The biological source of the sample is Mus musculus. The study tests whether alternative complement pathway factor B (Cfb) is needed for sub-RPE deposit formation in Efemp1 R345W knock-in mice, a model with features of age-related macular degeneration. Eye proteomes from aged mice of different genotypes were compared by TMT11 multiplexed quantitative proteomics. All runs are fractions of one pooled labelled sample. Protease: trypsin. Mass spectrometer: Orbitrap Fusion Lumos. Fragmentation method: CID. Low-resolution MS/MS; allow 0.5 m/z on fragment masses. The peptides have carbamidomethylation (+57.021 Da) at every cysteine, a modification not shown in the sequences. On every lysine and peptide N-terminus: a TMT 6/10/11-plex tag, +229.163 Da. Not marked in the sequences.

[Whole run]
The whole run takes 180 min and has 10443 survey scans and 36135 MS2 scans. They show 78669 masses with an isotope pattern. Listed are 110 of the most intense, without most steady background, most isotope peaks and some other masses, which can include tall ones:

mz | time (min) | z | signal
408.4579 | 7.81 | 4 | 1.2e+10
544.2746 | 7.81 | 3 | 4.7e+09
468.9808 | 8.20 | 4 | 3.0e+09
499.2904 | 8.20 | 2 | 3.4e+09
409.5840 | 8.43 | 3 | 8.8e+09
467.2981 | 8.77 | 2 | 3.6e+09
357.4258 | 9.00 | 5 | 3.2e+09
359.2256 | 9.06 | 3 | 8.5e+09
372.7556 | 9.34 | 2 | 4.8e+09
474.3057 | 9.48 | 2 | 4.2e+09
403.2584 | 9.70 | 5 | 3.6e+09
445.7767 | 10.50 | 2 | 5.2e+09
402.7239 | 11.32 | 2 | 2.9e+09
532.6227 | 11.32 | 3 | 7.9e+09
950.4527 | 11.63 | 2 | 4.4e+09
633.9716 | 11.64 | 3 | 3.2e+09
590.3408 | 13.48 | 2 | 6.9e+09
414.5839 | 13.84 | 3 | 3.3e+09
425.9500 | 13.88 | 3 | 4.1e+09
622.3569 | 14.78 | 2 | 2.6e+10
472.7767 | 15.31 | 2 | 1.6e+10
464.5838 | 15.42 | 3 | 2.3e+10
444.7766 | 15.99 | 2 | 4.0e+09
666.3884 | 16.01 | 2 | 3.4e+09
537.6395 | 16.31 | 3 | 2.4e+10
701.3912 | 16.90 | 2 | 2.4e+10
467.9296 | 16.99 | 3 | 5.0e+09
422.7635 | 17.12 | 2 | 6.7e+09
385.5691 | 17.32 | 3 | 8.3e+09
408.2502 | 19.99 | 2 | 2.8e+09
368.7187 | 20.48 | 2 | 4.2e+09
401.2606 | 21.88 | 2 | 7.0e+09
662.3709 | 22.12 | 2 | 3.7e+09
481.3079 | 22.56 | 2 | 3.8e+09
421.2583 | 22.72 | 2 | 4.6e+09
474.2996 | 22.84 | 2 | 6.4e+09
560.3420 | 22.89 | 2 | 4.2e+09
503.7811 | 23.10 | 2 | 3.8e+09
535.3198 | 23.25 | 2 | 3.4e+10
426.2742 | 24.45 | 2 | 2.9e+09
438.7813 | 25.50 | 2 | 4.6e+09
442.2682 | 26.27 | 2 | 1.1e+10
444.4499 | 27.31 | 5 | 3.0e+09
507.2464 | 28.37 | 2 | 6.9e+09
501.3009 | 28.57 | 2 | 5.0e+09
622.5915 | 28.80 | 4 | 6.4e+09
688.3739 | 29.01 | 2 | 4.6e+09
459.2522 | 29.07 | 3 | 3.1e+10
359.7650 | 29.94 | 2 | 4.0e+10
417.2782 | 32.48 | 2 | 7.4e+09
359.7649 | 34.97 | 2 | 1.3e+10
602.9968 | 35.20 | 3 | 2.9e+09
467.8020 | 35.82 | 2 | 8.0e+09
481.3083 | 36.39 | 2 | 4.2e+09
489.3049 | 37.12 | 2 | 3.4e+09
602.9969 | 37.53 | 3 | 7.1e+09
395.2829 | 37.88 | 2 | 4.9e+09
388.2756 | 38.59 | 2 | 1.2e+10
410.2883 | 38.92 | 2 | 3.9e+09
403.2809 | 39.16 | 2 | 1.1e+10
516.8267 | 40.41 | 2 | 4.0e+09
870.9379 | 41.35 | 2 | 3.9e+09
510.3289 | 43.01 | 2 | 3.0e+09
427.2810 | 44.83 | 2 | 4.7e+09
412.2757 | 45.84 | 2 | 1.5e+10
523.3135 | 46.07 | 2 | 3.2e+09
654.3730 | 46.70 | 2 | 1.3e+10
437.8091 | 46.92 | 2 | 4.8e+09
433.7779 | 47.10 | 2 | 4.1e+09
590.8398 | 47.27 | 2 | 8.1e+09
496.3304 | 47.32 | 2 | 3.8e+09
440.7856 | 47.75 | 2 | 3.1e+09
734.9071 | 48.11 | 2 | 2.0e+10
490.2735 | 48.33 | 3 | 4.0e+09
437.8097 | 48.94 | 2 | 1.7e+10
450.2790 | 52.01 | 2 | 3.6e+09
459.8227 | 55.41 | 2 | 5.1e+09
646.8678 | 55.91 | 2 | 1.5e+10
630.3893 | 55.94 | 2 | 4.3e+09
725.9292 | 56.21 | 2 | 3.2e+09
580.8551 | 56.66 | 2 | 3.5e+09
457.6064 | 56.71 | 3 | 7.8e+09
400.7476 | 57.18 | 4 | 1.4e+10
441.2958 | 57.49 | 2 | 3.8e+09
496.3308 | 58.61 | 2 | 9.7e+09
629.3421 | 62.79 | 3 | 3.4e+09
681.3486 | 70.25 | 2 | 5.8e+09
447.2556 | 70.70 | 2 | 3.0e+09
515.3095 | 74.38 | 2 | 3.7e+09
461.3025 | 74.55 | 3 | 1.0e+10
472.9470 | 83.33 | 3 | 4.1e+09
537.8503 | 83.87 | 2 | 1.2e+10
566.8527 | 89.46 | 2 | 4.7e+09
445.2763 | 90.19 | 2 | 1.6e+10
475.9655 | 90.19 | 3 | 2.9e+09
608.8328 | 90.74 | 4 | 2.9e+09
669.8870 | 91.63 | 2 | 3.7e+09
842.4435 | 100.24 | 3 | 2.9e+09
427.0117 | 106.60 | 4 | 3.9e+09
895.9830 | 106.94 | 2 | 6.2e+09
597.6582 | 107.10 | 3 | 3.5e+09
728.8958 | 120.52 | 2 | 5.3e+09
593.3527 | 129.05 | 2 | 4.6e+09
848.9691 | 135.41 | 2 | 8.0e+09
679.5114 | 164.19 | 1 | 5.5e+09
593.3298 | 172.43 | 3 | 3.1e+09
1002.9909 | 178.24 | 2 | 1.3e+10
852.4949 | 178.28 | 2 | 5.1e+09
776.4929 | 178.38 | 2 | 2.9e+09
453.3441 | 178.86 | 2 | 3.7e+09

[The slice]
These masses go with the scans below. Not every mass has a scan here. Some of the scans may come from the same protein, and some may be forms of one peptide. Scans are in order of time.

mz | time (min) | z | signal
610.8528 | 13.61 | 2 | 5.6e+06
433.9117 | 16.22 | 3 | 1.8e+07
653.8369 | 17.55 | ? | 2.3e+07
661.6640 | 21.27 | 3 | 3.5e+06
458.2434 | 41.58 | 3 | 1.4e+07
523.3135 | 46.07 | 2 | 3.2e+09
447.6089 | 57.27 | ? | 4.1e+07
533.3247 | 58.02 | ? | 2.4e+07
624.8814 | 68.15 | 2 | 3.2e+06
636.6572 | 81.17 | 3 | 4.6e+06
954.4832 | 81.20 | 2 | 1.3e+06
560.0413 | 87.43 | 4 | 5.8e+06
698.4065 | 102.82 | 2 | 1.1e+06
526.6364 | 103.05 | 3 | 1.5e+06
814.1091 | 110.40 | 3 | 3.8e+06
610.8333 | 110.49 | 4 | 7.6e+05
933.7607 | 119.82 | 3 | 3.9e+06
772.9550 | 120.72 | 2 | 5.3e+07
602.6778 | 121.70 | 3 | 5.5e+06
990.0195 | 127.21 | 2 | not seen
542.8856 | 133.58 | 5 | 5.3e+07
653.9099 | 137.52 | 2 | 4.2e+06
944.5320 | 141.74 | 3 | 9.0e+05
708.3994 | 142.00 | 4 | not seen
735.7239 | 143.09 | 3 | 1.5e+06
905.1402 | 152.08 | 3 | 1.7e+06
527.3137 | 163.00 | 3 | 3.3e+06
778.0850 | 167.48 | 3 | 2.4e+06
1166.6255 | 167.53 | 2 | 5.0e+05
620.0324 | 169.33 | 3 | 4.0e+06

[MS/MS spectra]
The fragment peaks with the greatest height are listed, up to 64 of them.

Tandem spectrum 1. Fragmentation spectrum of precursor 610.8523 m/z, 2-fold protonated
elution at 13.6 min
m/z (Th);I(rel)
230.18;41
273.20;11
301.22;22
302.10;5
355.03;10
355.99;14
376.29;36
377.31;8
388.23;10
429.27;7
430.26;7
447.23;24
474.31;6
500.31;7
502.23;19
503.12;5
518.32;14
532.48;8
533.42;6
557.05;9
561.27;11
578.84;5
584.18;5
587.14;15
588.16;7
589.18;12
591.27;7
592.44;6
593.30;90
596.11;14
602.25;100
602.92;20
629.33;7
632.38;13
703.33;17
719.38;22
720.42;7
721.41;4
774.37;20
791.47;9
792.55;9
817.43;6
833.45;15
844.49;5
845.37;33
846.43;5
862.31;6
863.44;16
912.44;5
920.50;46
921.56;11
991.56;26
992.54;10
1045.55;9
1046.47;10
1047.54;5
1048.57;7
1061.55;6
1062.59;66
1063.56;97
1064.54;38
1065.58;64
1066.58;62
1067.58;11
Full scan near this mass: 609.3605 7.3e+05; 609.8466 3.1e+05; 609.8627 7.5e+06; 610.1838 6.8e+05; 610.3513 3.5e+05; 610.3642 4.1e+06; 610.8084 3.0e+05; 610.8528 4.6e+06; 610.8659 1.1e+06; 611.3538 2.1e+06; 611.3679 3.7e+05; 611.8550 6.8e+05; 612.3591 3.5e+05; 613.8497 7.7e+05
Peak annotations: 376.29 is y1 | 447.23 is y2 | 518.32 is y3 | 632.38 is y4 | 719.38 is y5 | 833.45 is y6 | 920.50 is y7 | 301.22 is b1 | 388.23 is b2 | 502.23 is b3 | 589.18 is b4 | 703.33 is b5 | 774.37 is b6 | 845.37 is b7 | 429.27 is y2-H2O | 500.31 is y3-H2O | 273.20 is a1 | 474.31 is a3 | 561.27 is a4 | 817.43 is a7 | 602.25 is prec-H2O(2+) | 377.31 is y1 M+1 | 503.12 is b3 M+1 | 720.42 is y5 M+1 | 846.43 is b7 M+1 | 921.56 is y7 M+1
Leading candidate: ASNSNAAK (confident)
From: Microtubule-associated tumor suppressor candidate 2 homolog (Mtus2, Q3UHD3)

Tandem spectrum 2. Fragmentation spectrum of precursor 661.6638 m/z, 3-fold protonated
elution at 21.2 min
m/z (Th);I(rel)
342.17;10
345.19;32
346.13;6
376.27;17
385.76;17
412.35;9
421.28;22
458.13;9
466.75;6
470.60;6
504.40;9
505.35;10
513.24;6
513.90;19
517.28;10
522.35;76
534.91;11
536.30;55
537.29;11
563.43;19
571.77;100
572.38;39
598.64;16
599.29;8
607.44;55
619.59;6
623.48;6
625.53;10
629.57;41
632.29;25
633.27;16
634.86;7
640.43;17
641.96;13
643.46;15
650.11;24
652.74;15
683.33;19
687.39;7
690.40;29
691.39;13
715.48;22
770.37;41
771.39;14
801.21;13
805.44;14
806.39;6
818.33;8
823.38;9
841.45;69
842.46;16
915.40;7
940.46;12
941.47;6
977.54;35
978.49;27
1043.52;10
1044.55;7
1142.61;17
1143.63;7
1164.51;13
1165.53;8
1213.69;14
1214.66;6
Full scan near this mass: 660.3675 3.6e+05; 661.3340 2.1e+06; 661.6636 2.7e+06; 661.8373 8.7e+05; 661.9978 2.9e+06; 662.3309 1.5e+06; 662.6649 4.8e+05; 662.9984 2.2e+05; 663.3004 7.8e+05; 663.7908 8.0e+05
Peak annotations: 376.27 is y1 | 536.30 is y2 | 683.33 is y3 | 342.17 is y3(2+) | 770.37 is y4 | 385.76 is y4(2+) | 841.45 is y5 | 421.28 is y5(2+) | 940.46 is y6 | 470.60 is y6(2+) | 534.91 is y7(2+) | 687.39 is b4 | 915.40 is b6 | 458.13 is b6(2+) | 1043.52 is b7 | 522.35 is b7(2+) | 1142.61 is b8 | 571.77 is b8(2+) | 1213.69 is b9 | 607.44 is b9(2+) | 823.38 is y5-H2O | 513.24 is b7-H2O(2+) | 641.96 is b10-H2O(2+) | 715.48 is b11-H2O(2+) | 537.29 is y2 M+1 | 771.39 is y4 M+1 | 842.46 is y5 M+1 | 941.47 is y6 M+1 | 1044.55 is b7 M+1 | 1143.63 is b8 M+1 | 1214.66 is b9 M+1
Leading candidate: NSQQNNQVASM(ox)CK (confident)
From: Glomulin (Glmn, Q8BZM1)

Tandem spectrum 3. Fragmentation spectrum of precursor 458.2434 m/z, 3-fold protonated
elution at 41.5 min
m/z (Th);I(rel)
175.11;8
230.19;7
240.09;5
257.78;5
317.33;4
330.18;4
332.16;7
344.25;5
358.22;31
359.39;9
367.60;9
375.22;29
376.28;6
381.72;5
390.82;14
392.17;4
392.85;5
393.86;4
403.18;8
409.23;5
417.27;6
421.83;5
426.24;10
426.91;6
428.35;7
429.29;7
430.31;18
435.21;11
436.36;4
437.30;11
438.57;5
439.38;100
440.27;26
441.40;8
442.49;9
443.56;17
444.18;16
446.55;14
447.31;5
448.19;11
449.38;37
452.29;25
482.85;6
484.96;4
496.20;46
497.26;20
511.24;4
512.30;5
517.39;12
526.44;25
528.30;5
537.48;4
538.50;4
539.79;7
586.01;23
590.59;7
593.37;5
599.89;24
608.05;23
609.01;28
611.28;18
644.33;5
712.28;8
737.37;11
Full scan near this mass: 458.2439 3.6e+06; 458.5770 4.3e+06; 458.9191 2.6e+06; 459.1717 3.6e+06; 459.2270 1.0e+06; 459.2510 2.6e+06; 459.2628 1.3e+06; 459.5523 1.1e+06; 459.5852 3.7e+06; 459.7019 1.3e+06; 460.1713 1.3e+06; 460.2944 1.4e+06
Peak annotations: 175.11 is y1 | 409.23 is y3 | 496.20 is y4 | 611.28 is y5 | 712.28 is y6 | 381.72 is b4(2+) | 439.38 is b5(2+) | 482.85 is b6(2+) | 526.44 is b7(2+) | 599.89 is b8(2+) | 644.33 is b3-NH3 | 517.39 is b7-H2O(2+) | 358.22 is a1 | 430.31 is y7(2+) or b5-H2O(2+) | 452.29 is prec-H2O(3+) | 497.26 is y4 M+1
Leading candidate: RQFTDSSFR (confident)
From: Ceruloplasmin (Cp, Q61147)

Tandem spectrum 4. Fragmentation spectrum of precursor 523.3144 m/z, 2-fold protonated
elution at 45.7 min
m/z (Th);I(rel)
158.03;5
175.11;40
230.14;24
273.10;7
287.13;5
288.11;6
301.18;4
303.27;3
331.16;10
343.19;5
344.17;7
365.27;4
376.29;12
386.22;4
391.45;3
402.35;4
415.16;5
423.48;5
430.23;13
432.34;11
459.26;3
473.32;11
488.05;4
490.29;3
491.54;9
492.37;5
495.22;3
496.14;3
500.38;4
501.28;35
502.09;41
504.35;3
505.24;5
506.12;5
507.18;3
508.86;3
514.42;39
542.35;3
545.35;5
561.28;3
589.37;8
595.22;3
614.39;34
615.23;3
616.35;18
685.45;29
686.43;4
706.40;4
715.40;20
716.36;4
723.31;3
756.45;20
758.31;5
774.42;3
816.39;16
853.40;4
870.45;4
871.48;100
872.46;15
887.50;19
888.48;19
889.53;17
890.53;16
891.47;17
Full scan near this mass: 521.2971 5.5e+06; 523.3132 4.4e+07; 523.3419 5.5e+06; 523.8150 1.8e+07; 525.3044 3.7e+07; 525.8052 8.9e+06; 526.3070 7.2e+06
Peak annotations: 175.11 is y1 | 432.34 is y4 | 545.35 is y5 | 616.35 is y6 | 715.40 is y7 | 331.16 is b1 | 430.23 is b2 | 501.28 is b3 | 614.39 is b4 | 685.45 is b5 | 756.45 is b6 | 871.48 is b7 | 158.03 is y1-NH3 | 343.19 is y3-H2O | 344.17 is y3-NH3 | 415.16 is y4-NH3 | 853.40 is b7-H2O | 303.27 is a1 | 402.35 is a2 | 473.32 is a3 | 514.42 is prec-H2O(2+) | 615.23 is b4 M+1 | 686.43 is b5 M+1 | 716.36 is y7 M+1 | 872.46 is b7 M+1
Leading candidate: TVAIAADR (confident)
From: Odorant-binding protein 1a (Obp1a, Q9D3H2)

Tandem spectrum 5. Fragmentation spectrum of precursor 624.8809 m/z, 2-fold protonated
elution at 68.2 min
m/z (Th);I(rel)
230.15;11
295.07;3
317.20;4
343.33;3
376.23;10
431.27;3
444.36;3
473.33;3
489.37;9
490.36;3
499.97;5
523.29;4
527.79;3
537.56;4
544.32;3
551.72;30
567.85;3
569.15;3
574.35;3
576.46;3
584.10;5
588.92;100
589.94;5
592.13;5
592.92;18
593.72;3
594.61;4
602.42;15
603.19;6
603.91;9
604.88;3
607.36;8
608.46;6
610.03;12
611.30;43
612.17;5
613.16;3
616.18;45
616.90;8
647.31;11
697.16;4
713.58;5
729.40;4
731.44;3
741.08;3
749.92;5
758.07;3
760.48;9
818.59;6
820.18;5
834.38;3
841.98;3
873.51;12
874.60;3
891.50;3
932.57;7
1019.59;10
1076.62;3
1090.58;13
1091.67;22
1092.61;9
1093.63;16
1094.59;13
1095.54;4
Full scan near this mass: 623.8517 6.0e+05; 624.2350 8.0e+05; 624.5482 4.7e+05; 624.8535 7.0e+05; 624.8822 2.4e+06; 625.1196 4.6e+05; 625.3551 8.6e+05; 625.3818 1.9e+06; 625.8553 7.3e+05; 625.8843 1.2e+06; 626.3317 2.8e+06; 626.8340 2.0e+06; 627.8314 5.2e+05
Peak annotations: 376.23 is y1 | 489.37 is y2 | 602.42 is y3 | 731.44 is y4 | 818.59 is y5 | 932.57 is y6 | 317.20 is b1 | 431.27 is b2 | 647.31 is b4 | 760.48 is b5 | 873.51 is b6 | 713.58 is y4-H2O | 616.18 is prec-H2O(2+) | 874.60 is b6 M+1
Leading candidate: SNSEILK (fairly confident)
From: NFX1-type zinc finger-containing protein 1 (Znfx1, Q8R151)

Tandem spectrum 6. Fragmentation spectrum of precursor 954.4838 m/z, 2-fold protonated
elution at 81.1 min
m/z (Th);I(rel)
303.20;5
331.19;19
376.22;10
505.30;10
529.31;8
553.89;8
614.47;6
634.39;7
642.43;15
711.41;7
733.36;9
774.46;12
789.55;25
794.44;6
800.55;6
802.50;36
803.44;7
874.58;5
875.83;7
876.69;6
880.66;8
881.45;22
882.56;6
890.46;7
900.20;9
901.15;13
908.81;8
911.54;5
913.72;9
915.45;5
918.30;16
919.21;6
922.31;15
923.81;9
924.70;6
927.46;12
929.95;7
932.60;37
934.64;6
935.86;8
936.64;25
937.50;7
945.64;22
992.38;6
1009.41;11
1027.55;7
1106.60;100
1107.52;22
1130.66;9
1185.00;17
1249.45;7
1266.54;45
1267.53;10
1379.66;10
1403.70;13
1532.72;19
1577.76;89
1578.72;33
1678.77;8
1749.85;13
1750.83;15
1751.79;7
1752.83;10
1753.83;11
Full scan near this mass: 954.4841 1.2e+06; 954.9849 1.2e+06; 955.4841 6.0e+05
Peak annotations: 376.22 is y1 | 505.30 is y2 | 634.39 is y3 | 794.44 is y4 | 881.45 is y5 | 1009.41 is y6 | 1106.60 is y7 | 553.89 is y7(2+) | 1266.54 is y8 | 1379.66 is y9 | 1577.76 is y11 | 789.55 is y11(2+) | 331.19 is b1 | 529.31 is b3 | 642.43 is b4 | 802.50 is b5 | 1027.55 is b7 | 1403.70 is b10 | 1532.72 is b11 | 303.20 is a1 | 614.47 is a4 | 774.46 is a5 | 945.64 is prec-H2O(2+) | 803.44 is b5 M+1 | 882.56 is y5 M+1 | 1107.52 is y7 M+1 | 1267.53 is y8 M+1 | 1578.72 is y11 M+1
Leading candidate: TPTLCPQSCEEK (confident)
From: von Willebrand factor (Vwf, Q8CIZ8)

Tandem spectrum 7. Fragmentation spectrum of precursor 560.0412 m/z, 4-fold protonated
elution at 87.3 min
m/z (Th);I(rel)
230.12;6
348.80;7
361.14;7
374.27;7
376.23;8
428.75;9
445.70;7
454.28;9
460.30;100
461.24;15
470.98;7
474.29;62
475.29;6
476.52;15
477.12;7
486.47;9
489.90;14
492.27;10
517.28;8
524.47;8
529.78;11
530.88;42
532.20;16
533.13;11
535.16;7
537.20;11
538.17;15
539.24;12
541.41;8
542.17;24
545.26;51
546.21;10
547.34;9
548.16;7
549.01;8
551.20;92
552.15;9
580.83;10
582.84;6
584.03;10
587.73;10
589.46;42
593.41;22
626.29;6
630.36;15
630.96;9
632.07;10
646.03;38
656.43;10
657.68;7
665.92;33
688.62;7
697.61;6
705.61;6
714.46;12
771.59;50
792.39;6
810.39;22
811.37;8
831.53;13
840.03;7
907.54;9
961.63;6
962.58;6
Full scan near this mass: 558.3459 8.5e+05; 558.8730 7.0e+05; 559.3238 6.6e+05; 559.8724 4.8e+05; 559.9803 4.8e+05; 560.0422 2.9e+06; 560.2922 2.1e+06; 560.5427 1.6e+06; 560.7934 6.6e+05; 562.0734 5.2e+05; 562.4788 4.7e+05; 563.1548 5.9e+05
Peak annotations: 361.14 is y3 | 460.30 is y4 | 348.80 is y6(2+) | 907.54 is y8 | 454.28 is y8(2+) | 489.90 is y9(2+) | 589.46 is y11(2+) | 646.03 is y12(2+) | 492.27 is b2 | 530.88 is b7(2+) | 630.36 is b9(2+) | 665.92 is b10(2+) | 771.59 is b12(2+) | 840.03 is b13(2+) | 593.41 is b14(3+) | 541.41 is y5-H2O | 474.29 is b6(2+) or b2-H2O | 714.46 is b11(2+) or y13(2+) | 810.39 is y7 or b5 | 461.24 is y4 M+1
Leading candidate: DFASCHLAQAPNHVVVSR (confident)
From: Serotransferrin (Tf, Q921I1)

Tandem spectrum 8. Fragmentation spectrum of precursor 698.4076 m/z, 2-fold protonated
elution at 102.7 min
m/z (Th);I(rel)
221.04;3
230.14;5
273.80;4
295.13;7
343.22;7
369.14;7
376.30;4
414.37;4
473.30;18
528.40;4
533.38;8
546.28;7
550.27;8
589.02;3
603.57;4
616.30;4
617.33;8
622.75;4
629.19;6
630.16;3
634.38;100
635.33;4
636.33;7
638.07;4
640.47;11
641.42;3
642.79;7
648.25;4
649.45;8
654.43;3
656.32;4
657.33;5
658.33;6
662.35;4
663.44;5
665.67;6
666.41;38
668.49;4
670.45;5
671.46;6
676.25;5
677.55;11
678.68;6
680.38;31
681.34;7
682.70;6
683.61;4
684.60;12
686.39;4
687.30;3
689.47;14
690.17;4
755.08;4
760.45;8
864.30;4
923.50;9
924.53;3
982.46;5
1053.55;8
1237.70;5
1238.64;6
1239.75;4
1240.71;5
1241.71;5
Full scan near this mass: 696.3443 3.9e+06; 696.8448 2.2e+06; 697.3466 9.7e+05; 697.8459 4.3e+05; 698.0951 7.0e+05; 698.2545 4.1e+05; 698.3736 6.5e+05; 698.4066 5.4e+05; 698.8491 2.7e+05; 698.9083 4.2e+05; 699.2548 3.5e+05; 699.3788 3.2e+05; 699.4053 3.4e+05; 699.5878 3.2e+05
Peak annotations: 376.30 is y1 | 636.33 is y3 | 982.46 is y6 | 1053.55 is y7 | 343.22 is b1 | 414.37 is b2 | 760.45 is b5 | 923.50 is b6 | 473.30 is y2 or a3 | 689.47 is prec-H2O(2+) | 924.53 is b6 M+1
Leading candidate: IASQMYPK (fairly confident)
From: Melanoregulin (Mreg, Q6NVG5)

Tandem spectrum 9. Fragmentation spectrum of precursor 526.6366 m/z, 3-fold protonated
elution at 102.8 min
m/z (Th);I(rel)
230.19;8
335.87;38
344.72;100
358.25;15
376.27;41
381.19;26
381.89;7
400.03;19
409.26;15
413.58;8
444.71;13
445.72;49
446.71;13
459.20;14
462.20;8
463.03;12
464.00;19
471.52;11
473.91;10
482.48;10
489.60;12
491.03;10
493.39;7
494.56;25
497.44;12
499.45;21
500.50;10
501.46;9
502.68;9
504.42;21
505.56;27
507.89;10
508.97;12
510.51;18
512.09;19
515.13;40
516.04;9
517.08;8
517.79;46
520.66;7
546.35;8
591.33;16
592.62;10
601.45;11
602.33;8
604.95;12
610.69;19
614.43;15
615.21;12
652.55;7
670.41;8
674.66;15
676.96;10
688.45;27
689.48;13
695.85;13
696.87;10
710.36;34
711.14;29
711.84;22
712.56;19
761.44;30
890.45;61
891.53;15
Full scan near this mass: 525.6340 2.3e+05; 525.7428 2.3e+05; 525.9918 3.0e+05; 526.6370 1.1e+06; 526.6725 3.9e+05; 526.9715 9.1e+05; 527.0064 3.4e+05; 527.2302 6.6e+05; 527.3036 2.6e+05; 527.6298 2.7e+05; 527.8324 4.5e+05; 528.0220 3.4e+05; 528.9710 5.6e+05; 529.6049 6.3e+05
Peak annotations: 376.27 is y1 | 504.42 is y2 | 591.33 is y3 | 688.45 is y4 | 344.72 is y4(2+) | 409.26 is y5(2+) | 614.43 is b4 | 761.44 is b5 | 381.19 is b5(2+) | 890.45 is b6 | 445.72 is b6(2+) | 494.56 is b7(2+) | 358.25 is y1-H2O | 670.41 is y4-H2O | 520.66 is prec-H2O(3+) | 689.48 is y4 M+1 | 891.53 is b6 M+1
Leading candidate: ISALM(ox)EPSQK (confident)
From: Tensin-3 (Tns3, Q5SSZ5)

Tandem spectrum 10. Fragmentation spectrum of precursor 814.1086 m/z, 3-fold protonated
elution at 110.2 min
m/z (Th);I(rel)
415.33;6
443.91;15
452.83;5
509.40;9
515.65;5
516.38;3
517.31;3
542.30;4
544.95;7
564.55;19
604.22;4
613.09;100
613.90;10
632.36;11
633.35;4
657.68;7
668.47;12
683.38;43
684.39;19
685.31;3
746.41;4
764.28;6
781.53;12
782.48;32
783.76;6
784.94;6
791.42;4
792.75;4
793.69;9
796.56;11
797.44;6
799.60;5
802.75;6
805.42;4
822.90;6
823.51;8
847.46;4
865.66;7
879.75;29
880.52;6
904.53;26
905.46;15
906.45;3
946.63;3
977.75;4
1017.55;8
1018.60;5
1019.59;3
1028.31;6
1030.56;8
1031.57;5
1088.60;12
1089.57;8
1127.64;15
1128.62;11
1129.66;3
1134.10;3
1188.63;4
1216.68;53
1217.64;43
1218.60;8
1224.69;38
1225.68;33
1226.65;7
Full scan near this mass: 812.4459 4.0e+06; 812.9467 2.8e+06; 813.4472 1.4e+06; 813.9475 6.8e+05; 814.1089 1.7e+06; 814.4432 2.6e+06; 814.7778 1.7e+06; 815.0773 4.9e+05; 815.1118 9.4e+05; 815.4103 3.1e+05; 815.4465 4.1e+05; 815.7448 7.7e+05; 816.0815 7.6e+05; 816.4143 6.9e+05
Peak annotations: 683.38 is y6 | 796.56 is y7 | 1030.56 is y9 | 1127.64 is y10 | 564.55 is y10(2+) | 1224.69 is y11 | 613.09 is y11(2+) | 517.31 is b3 | 632.36 is b4 | 746.41 is b5 | 847.46 is b6 | 904.53 is b7 | 1017.55 is b8 | 509.40 is b8(2+) | 1088.60 is b9 | 1216.68 is b10 | 822.90 is b14(2+) | 879.75 is b15(2+) | 977.75 is b17(2+) | 1028.31 is b18(2+) | 633.35 is b4 M+1 | 684.39 is y6 M+1 | 905.46 is b7 M+1 | 1018.60 is b8 M+1 | 1031.57 is y9 M+1 | 1089.57 is b9 M+1 | 1128.62 is y10 M+1 | 1217.64 is b10 M+1 | 1225.68 is y11 M+1
Leading candidate: STVDNTGLAQPPPHIPVTPNR (confident)
From: Tensin-3 (Tns3, Q5SSZ5)

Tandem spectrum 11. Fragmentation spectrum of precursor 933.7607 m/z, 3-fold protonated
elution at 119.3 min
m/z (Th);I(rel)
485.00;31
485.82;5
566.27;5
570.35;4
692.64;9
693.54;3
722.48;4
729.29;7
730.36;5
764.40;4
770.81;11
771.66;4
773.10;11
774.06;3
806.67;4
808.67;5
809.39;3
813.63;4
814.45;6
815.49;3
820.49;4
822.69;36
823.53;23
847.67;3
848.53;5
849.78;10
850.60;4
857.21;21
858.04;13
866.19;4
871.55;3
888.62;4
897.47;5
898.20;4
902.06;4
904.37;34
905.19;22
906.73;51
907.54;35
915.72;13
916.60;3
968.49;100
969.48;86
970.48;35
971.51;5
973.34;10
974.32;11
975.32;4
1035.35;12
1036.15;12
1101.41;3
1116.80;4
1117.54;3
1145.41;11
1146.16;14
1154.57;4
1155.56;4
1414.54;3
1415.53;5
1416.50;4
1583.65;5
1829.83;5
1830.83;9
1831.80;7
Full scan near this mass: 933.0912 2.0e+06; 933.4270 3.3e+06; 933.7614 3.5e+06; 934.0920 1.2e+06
Peak annotations: nothing assigned
Leading candidate: unassigned

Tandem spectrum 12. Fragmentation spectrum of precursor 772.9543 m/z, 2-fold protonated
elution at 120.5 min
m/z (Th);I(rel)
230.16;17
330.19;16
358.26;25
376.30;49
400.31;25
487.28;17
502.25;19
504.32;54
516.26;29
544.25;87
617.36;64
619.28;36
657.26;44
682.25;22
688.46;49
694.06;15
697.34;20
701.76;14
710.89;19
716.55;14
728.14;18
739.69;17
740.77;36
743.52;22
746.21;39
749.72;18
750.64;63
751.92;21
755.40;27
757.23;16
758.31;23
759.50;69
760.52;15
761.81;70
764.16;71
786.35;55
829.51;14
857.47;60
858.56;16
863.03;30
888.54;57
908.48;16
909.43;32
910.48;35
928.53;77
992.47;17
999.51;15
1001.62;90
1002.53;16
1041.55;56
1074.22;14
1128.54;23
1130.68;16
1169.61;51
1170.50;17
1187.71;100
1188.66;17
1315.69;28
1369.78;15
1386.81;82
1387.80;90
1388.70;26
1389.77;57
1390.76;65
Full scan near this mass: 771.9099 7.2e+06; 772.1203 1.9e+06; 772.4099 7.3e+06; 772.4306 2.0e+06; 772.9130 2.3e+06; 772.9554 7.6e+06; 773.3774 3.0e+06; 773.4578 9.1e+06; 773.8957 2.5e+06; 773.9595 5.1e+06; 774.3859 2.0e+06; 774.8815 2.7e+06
Peak annotations: 376.30 is y1 | 504.32 is y2 | 617.36 is y3 | 688.46 is y4 | 759.50 is y5 | 888.54 is y6 | 1001.62 is y7 | 1130.68 is y8 | 1187.71 is y9 | 358.26 is b1 | 544.25 is b3 | 657.26 is b4 | 786.35 is b5 | 857.47 is b6 | 928.53 is b7 | 1041.55 is b8 | 1169.61 is b9 | 487.28 is y2-NH3 | 910.48 is b7-H2O | 330.19 is a1 | 516.26 is a3 | 764.16 is prec-H2O(2+) | 760.52 is y5 M+1 | 858.56 is b6 M+1 | 1002.53 is y7 M+1 | 1170.50 is b9 M+1 | 1188.66 is y9 M+1
Leading candidate: QGELEAALQK (confident)
From: Keratin, type II cytoskeletal 7 (Krt7, Q9DCV7) (or a close relative)

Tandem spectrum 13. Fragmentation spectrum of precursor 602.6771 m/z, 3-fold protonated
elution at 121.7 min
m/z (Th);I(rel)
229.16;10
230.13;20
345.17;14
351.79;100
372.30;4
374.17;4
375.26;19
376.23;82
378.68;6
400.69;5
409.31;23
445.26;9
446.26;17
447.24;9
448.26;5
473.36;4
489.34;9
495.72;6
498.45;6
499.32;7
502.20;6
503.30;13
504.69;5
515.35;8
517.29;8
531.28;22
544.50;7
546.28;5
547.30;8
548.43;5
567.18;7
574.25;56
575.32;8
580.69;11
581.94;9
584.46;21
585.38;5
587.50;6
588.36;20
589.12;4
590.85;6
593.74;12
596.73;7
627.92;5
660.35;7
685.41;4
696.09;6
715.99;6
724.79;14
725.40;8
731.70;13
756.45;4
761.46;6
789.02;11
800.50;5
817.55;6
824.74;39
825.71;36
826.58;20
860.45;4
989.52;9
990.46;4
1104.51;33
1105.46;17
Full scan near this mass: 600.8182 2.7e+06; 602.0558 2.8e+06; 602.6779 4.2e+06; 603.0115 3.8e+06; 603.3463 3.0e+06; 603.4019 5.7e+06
Peak annotations: 376.23 is y1 | 351.79 is y4(2+) | 817.55 is y5 | 409.31 is y5(2+) | 574.25 is y8(2+) | 696.09 is y10(2+) | 731.70 is y11(2+) | 345.17 is b1 | 547.30 is b3 | 660.35 is b4 | 761.46 is b5 | 860.45 is b6 | 989.52 is b7 | 1104.51 is b8 | 715.99 is b11(2+) | 685.41 is y4-NH3 | 800.50 is y5-NH3 | 990.46 is b7 M+1 | 1105.46 is b8 M+1
Leading candidate: DAMITVEDGIRK (confident)
From: Epidermal growth factor receptor kinase substrate 8 (Eps8, Q08509)

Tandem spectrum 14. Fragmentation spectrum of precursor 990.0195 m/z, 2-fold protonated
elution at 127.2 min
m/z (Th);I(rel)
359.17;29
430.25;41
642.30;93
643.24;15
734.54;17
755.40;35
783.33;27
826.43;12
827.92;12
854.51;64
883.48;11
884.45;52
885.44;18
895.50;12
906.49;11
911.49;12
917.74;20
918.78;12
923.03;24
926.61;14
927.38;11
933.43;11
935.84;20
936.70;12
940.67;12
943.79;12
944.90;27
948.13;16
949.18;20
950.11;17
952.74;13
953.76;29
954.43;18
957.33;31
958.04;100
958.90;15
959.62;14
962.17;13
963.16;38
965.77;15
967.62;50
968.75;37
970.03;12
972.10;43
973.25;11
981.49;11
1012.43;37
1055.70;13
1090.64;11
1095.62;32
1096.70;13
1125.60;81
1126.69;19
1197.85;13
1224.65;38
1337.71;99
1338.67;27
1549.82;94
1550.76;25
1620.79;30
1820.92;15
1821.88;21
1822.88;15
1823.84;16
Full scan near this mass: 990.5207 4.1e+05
Peak annotations: 783.33 is y4 | 884.45 is y5 | 1012.43 is y6 | 1125.60 is y7 | 1224.65 is y8 | 1337.71 is y9 | 1549.82 is y11 | 1620.79 is y12 | 359.17 is b1 | 430.25 is b2 | 642.30 is b4 | 755.40 is b5 | 854.51 is b6 | 967.62 is b7 | 1095.62 is b8 | 643.24 is b4 M+1 | 885.44 is y5 M+1 | 968.75 is b7 M+1 | 1096.70 is b8 M+1 | 1126.69 is y7 M+1 | 1550.76 is y11 M+1
Leading candidate: EAPDLVLQTCCSK (confident)
From: von Willebrand factor (Vwf, Q8CIZ8)

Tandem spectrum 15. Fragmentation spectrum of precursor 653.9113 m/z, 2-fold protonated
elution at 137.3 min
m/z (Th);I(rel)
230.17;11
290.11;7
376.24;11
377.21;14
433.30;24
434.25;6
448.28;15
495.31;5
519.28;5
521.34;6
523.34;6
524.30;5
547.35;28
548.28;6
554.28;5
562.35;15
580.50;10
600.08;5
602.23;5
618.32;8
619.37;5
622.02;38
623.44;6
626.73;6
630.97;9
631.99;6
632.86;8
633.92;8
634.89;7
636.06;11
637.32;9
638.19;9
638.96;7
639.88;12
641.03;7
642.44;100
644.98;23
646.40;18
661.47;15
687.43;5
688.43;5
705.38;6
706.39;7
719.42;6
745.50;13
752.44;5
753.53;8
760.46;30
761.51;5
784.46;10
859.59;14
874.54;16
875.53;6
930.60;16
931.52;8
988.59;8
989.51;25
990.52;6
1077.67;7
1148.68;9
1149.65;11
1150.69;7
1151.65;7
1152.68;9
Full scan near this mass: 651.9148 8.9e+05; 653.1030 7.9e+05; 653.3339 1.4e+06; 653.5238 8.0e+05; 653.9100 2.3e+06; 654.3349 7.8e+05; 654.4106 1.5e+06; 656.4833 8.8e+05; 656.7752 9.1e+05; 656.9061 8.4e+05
Peak annotations: 376.24 is y1 | 433.30 is y2 | 562.35 is y3 | 661.47 is y4 | 760.46 is y5 | 859.59 is y6 | 930.60 is y7 | 377.21 is b1 | 448.28 is b2 | 547.35 is b3 | 646.40 is b4 | 745.50 is b5 | 874.54 is b6 | 519.28 is a3 | 644.98 is prec-H2O(2+) | 434.25 is y2 M+1 | 548.28 is b3 M+1 | 761.51 is y5 M+1 | 875.53 is b6 M+1
Leading candidate: FAVVVEGK (confident)
From: Striated muscle-specific serine/threonine-protein kinase (Speg, Q62407)

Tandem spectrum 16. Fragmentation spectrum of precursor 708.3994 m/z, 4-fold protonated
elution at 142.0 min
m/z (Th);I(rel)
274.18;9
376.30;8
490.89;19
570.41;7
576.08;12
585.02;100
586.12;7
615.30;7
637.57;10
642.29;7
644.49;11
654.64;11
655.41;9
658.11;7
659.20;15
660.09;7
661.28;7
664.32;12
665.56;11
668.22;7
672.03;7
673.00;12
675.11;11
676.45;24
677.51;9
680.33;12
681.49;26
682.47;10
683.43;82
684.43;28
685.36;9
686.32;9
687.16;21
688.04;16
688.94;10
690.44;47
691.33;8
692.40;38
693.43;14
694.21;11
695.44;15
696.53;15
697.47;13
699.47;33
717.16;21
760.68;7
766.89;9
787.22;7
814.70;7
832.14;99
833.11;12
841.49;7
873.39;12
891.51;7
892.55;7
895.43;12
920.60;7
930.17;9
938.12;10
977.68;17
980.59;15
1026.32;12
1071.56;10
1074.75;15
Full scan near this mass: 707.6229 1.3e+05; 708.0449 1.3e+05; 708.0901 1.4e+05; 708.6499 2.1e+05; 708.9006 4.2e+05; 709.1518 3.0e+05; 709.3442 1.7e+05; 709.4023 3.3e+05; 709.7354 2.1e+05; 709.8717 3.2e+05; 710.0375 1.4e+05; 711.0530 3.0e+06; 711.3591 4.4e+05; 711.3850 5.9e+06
Peak annotations: 274.18 is y2 | 585.02 is y11(2+) | 766.89 is y15(2+) | 977.68 is y19(2+) | 1026.32 is y20(2+) | 1074.75 is y21(2+) | 570.41 is b4 | 683.43 is b5 | 832.14 is b15(2+) | 699.47 is y6-H2O | 1071.56 is y10 or b9 | 684.43 is b5 M+1
Leading candidate: ADPGIPPPPRAPAPVPPGTVTQVDVR (fairly confident)
From: Epidermal growth factor receptor kinase substrate 8 (Eps8, Q08509)

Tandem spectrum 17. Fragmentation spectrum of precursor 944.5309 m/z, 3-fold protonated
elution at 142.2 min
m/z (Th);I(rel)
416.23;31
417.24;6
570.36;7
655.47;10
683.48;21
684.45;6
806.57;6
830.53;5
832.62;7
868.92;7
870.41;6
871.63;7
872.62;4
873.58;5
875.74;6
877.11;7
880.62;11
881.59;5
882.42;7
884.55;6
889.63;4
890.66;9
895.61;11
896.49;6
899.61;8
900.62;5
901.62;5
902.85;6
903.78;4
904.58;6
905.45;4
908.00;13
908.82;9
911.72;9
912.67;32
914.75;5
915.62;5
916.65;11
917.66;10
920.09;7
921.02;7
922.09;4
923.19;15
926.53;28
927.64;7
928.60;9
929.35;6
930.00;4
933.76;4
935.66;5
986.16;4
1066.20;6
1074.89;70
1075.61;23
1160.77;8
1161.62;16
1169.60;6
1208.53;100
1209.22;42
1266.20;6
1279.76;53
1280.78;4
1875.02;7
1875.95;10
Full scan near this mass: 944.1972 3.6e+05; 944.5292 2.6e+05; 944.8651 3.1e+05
Peak annotations: nothing assigned
Leading candidate: unknown

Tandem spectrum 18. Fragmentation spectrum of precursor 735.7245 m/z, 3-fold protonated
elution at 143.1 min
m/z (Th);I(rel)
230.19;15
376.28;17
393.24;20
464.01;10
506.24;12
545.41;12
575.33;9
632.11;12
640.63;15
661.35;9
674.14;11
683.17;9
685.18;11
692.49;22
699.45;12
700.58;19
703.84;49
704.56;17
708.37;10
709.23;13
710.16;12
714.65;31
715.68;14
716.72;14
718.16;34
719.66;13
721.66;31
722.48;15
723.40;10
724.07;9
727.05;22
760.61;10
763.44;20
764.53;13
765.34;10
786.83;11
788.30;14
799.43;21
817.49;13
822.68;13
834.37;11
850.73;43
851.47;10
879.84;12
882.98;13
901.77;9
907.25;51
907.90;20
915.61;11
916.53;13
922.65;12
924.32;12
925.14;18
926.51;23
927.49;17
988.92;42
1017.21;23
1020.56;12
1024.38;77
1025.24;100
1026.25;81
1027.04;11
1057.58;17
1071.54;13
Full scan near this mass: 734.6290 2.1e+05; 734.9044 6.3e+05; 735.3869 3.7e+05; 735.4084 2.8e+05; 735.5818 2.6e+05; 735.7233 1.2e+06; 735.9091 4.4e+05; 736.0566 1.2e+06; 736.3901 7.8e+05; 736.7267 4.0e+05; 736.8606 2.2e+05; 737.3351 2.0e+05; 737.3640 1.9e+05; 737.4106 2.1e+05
Peak annotations: 376.28 is y1 | 834.37 is y5 | 1020.56 is y7 | 640.63 is y9(2+) | 721.66 is y10(2+) | 850.73 is y13(2+) | 907.25 is y14(2+) | 393.24 is b1 | 506.24 is b2 | 763.44 is b5 | 926.51 is b6 | 1057.58 is b7 | 714.65 is b11(2+) | 817.49 is y5-NH3 | 916.53 is y6-NH3 | 915.61 is b14(2+) or y6-H2O | 927.49 is b6 M+1
Leading candidate: YLGAEYMQSVGNMRK (confident)
From: Serotransferrin (Tf, Q921I1)

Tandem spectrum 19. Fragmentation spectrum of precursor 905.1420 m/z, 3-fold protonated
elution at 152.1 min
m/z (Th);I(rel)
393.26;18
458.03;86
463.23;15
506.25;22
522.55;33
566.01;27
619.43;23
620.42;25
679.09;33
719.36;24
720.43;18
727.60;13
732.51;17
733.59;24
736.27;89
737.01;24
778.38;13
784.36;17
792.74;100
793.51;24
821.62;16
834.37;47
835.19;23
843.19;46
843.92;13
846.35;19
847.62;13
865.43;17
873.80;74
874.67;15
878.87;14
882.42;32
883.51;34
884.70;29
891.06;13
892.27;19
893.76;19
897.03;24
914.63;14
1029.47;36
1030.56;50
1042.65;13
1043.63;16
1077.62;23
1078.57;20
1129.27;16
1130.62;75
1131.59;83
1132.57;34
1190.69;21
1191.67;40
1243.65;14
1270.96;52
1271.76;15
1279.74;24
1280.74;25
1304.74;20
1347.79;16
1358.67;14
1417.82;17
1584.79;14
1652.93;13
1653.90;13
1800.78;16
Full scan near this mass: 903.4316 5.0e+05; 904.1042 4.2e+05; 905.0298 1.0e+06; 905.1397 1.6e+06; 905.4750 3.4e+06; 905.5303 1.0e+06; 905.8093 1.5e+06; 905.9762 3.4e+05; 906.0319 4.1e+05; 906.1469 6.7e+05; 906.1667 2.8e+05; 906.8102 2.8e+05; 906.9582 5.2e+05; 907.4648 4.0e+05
Peak annotations: 719.36 is y6 | 882.42 is y7 | 1029.47 is y8 | 1243.65 is y10 | 914.63 is b4 | 458.03 is b4(2+) | 1043.63 is b5 | 522.55 is b5(2+) | 736.27 is b9(2+) | 843.19 is b11(2+) | 865.43 is y7-NH3 | 566.01 is y9(2+) or b6(2+) | 679.09 is b8(2+) or y11(2+) | 792.74 is b10(2+) or y13(2+) | 1130.62 is y9 or b6
Leading candidate: KLVDESPENLTFYSENVDR (confident)
From: Odorant-binding protein 1a (Obp1a, Q9D3H2)

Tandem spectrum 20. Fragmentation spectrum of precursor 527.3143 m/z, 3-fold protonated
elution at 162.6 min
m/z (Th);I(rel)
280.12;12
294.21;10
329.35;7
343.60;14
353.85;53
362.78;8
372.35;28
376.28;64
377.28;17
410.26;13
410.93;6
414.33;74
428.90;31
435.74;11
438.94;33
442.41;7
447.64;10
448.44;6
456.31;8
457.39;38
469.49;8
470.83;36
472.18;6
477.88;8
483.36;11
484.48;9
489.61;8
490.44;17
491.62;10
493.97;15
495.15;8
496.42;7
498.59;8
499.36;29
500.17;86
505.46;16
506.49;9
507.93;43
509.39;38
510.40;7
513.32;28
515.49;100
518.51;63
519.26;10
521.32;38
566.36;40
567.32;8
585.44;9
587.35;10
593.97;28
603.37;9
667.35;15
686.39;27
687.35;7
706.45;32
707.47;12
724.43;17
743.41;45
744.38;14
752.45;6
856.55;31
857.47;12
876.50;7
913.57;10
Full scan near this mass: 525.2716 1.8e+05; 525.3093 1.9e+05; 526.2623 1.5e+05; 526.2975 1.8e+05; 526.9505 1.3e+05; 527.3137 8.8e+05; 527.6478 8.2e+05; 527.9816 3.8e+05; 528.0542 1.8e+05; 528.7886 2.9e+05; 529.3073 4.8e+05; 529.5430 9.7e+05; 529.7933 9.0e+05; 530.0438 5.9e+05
Peak annotations: 376.28 is y1 | 566.36 is y2 | 667.35 is y3 | 724.43 is y4 | 362.78 is y4(2+) | 587.35 is b3 | 686.39 is b4 | 743.41 is b5 | 372.35 is b5(2+) | 856.55 is b6 | 428.90 is b6(2+) | 913.57 is b7 | 457.39 is b7(2+) | 507.93 is b8(2+) | 876.50 is y6-H2O | 456.31 is b2-H2O | 521.32 is prec-H2O(3+) | 567.32 is y2 M+1 | 687.35 is b4 M+1 | 744.38 is b5 M+1 | 857.47 is b6 M+1
Leading candidate: M(ox)PLVGLGTW(kyn)K (tentative) or M(ox)PIVGLGTW(kyn)K (tentative)
These differ only by I and L, which have the same mass.
From: Aldo-keto reductase family 1 member B7 (Akr1b7, P21300) (or a close relative)

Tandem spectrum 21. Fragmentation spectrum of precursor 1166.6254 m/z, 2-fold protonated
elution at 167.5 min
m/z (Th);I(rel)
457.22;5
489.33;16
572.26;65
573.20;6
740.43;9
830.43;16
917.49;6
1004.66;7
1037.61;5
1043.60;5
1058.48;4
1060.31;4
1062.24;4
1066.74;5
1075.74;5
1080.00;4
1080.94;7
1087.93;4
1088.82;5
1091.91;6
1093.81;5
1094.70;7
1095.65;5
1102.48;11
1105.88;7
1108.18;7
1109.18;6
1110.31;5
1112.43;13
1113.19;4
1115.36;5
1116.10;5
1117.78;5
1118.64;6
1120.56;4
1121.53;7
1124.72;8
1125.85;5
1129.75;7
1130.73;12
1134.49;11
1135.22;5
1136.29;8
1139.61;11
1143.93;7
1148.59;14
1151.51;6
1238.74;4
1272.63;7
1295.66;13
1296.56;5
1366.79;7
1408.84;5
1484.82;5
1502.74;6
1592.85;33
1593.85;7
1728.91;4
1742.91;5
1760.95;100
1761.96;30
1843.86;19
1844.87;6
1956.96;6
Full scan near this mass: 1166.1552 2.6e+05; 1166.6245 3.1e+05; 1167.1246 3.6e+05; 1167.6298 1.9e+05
Peak annotations: 489.33 is y2 | 830.43 is y5 | 917.49 is y6 | 1004.66 is y7 | 1151.51 is y8 | 1238.74 is y9 | 1295.66 is y10 | 1408.84 is y11 | 1592.85 is y13 | 1760.95 is y15 | 457.22 is b3 | 572.26 is b4 | 740.43 is b6 | 1037.61 is b9 | 1094.70 is b10 | 1502.74 is b14 | 1728.91 is b16 | 1843.86 is b17 | 1956.96 is b18 | 1134.49 is y8-NH3 | 1742.91 is y15-H2O | 1484.82 is b14-H2O | 573.20 is b4 M+1 | 1095.65 is b10 M+1 | 1296.56 is y10 M+1 | 1593.85 is y13 M+1 | 1761.96 is y15 M+1 | 1844.87 is b17 M+1
Leading candidate: AGVDPAPSLGSFSSPEDIK (confident)
From: Tensin-3 (Tns3, Q5SSZ5)

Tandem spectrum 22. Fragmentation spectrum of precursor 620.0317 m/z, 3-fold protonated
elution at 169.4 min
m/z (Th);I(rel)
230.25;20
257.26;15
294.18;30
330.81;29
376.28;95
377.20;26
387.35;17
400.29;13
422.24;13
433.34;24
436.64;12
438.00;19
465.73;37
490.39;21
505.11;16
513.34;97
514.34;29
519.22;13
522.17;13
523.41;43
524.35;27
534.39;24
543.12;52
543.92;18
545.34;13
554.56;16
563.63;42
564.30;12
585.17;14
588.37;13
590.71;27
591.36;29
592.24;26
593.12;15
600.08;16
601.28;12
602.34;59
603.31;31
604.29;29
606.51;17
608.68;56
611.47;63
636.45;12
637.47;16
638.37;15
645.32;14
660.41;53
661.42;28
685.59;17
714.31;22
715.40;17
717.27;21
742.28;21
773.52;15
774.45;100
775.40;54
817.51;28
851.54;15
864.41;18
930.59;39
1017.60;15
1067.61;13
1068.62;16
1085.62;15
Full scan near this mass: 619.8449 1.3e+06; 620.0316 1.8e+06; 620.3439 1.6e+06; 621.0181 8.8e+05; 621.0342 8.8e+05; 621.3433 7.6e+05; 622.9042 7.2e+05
Peak annotations: 376.28 is y1 | 513.34 is y2 | 257.26 is y2(2+) | 660.41 is y3 | 330.81 is y3(2+) | 773.52 is y4 | 438.00 is y5(2+) | 714.31 is y10(2+) | 645.32 is b4 | 774.45 is b5 | 1085.62 is b8 | 600.08 is b9(2+) | 742.28 is b11(2+) | 543.12 is y7(2+) or b8(2+) | 1067.61 is b8-H2O or y7-NH3 | 377.20 is y1 M+1 | 661.42 is y3 M+1 | 775.40 is b5 M+1
Leading candidate: SNTIEPLTLFHK (confident)
From: Microtubule-associated protein 1A (Map1a, Q9QYR6)

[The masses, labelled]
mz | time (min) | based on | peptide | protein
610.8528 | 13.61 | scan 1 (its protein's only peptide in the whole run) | ASNSNAAK | Mtus2 (rests on one peptide)
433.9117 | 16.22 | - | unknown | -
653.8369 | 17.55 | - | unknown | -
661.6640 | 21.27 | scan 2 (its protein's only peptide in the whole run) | NSQQNNQVASM(ox)CK | Glmn (rests on one peptide)
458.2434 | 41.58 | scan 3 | RQFTDSSFR | Cp
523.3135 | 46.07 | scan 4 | TVAIAADR | Obp1a
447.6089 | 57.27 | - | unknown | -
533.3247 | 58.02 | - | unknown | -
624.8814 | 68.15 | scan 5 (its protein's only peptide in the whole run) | SNSEILK | Znfx1 (rests on one peptide)
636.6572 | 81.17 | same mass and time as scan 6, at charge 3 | TPTLCPQSCEEK | Vwf
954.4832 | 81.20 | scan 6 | TPTLCPQSCEEK | Vwf
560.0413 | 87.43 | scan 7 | DFASCHLAQAPNHVVVSR | Tf
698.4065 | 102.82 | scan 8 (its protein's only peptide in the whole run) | IASQMYPK | Mreg (rests on one peptide)
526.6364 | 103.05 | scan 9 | ISALM(ox)EPSQK | Tns3
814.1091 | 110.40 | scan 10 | STVDNTGLAQPPPHIPVTPNR | Tns3
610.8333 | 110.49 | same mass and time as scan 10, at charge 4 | STVDNTGLAQPPPHIPVTPNR | Tns3
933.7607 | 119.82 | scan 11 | unknown | -
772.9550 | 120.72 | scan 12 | QGELEAALQK | Krt7 (or a close relative)
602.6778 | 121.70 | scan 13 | DAMITVEDGIRK | Eps8
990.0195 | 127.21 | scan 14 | EAPDLVLQTCCSK | Vwf
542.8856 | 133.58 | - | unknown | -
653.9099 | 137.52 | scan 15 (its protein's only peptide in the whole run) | FAVVVEGK | Speg (rests on one peptide)
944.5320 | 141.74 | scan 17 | unknown | -
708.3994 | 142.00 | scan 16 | ADPGIPPPPRAPAPVPPGTVTQVDVR | Eps8
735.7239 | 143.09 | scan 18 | YLGAEYMQSVGNMRK | Tf
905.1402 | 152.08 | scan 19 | KLVDESPENLTFYSENVDR | Obp1a
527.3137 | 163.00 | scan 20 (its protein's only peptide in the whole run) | M(ox)PLVGLGTW(kyn)K (I or L uncertain) | Akr1b7 (or a close relative) (rests on one peptide)
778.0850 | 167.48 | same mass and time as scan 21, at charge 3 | AGVDPAPSLGSFSSPEDIK | Tns3
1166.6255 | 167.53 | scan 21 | AGVDPAPSLGSFSSPEDIK | Tns3
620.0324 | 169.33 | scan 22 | SNTIEPLTLFHK | Map1a

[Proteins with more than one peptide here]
- Scans 4 and 19: 2 peptides of Odorant-binding protein 1a (Obp1a, Q9D3H2). These scans cover residues 24-31 and 96-114 of its 163 residues.
- Scans 6 and 14: 2 peptides of von Willebrand factor (Vwf, Q8CIZ8). These scans cover residues 1122-1133 and 1660-1672 of its 2813 residues.
- Scans 7 and 18: 2 peptides of Serotransferrin (Tf, Q921I1). These scans cover residues 593-610 and 668-682 of its 697 residues.
- Scans 9, 10 and 21: 3 peptides of Tensin-3 (Tns3, Q5SSZ5). These scans cover residues 148-157, 615-635 and 791-809 of its 1440 residues.
- Scans 13 and 16: 2 peptides of Epidermal growth factor receptor kinase substrate 8 (Eps8, Q08509). These scans cover residues 79-90 and 205-230 of its 821 residues.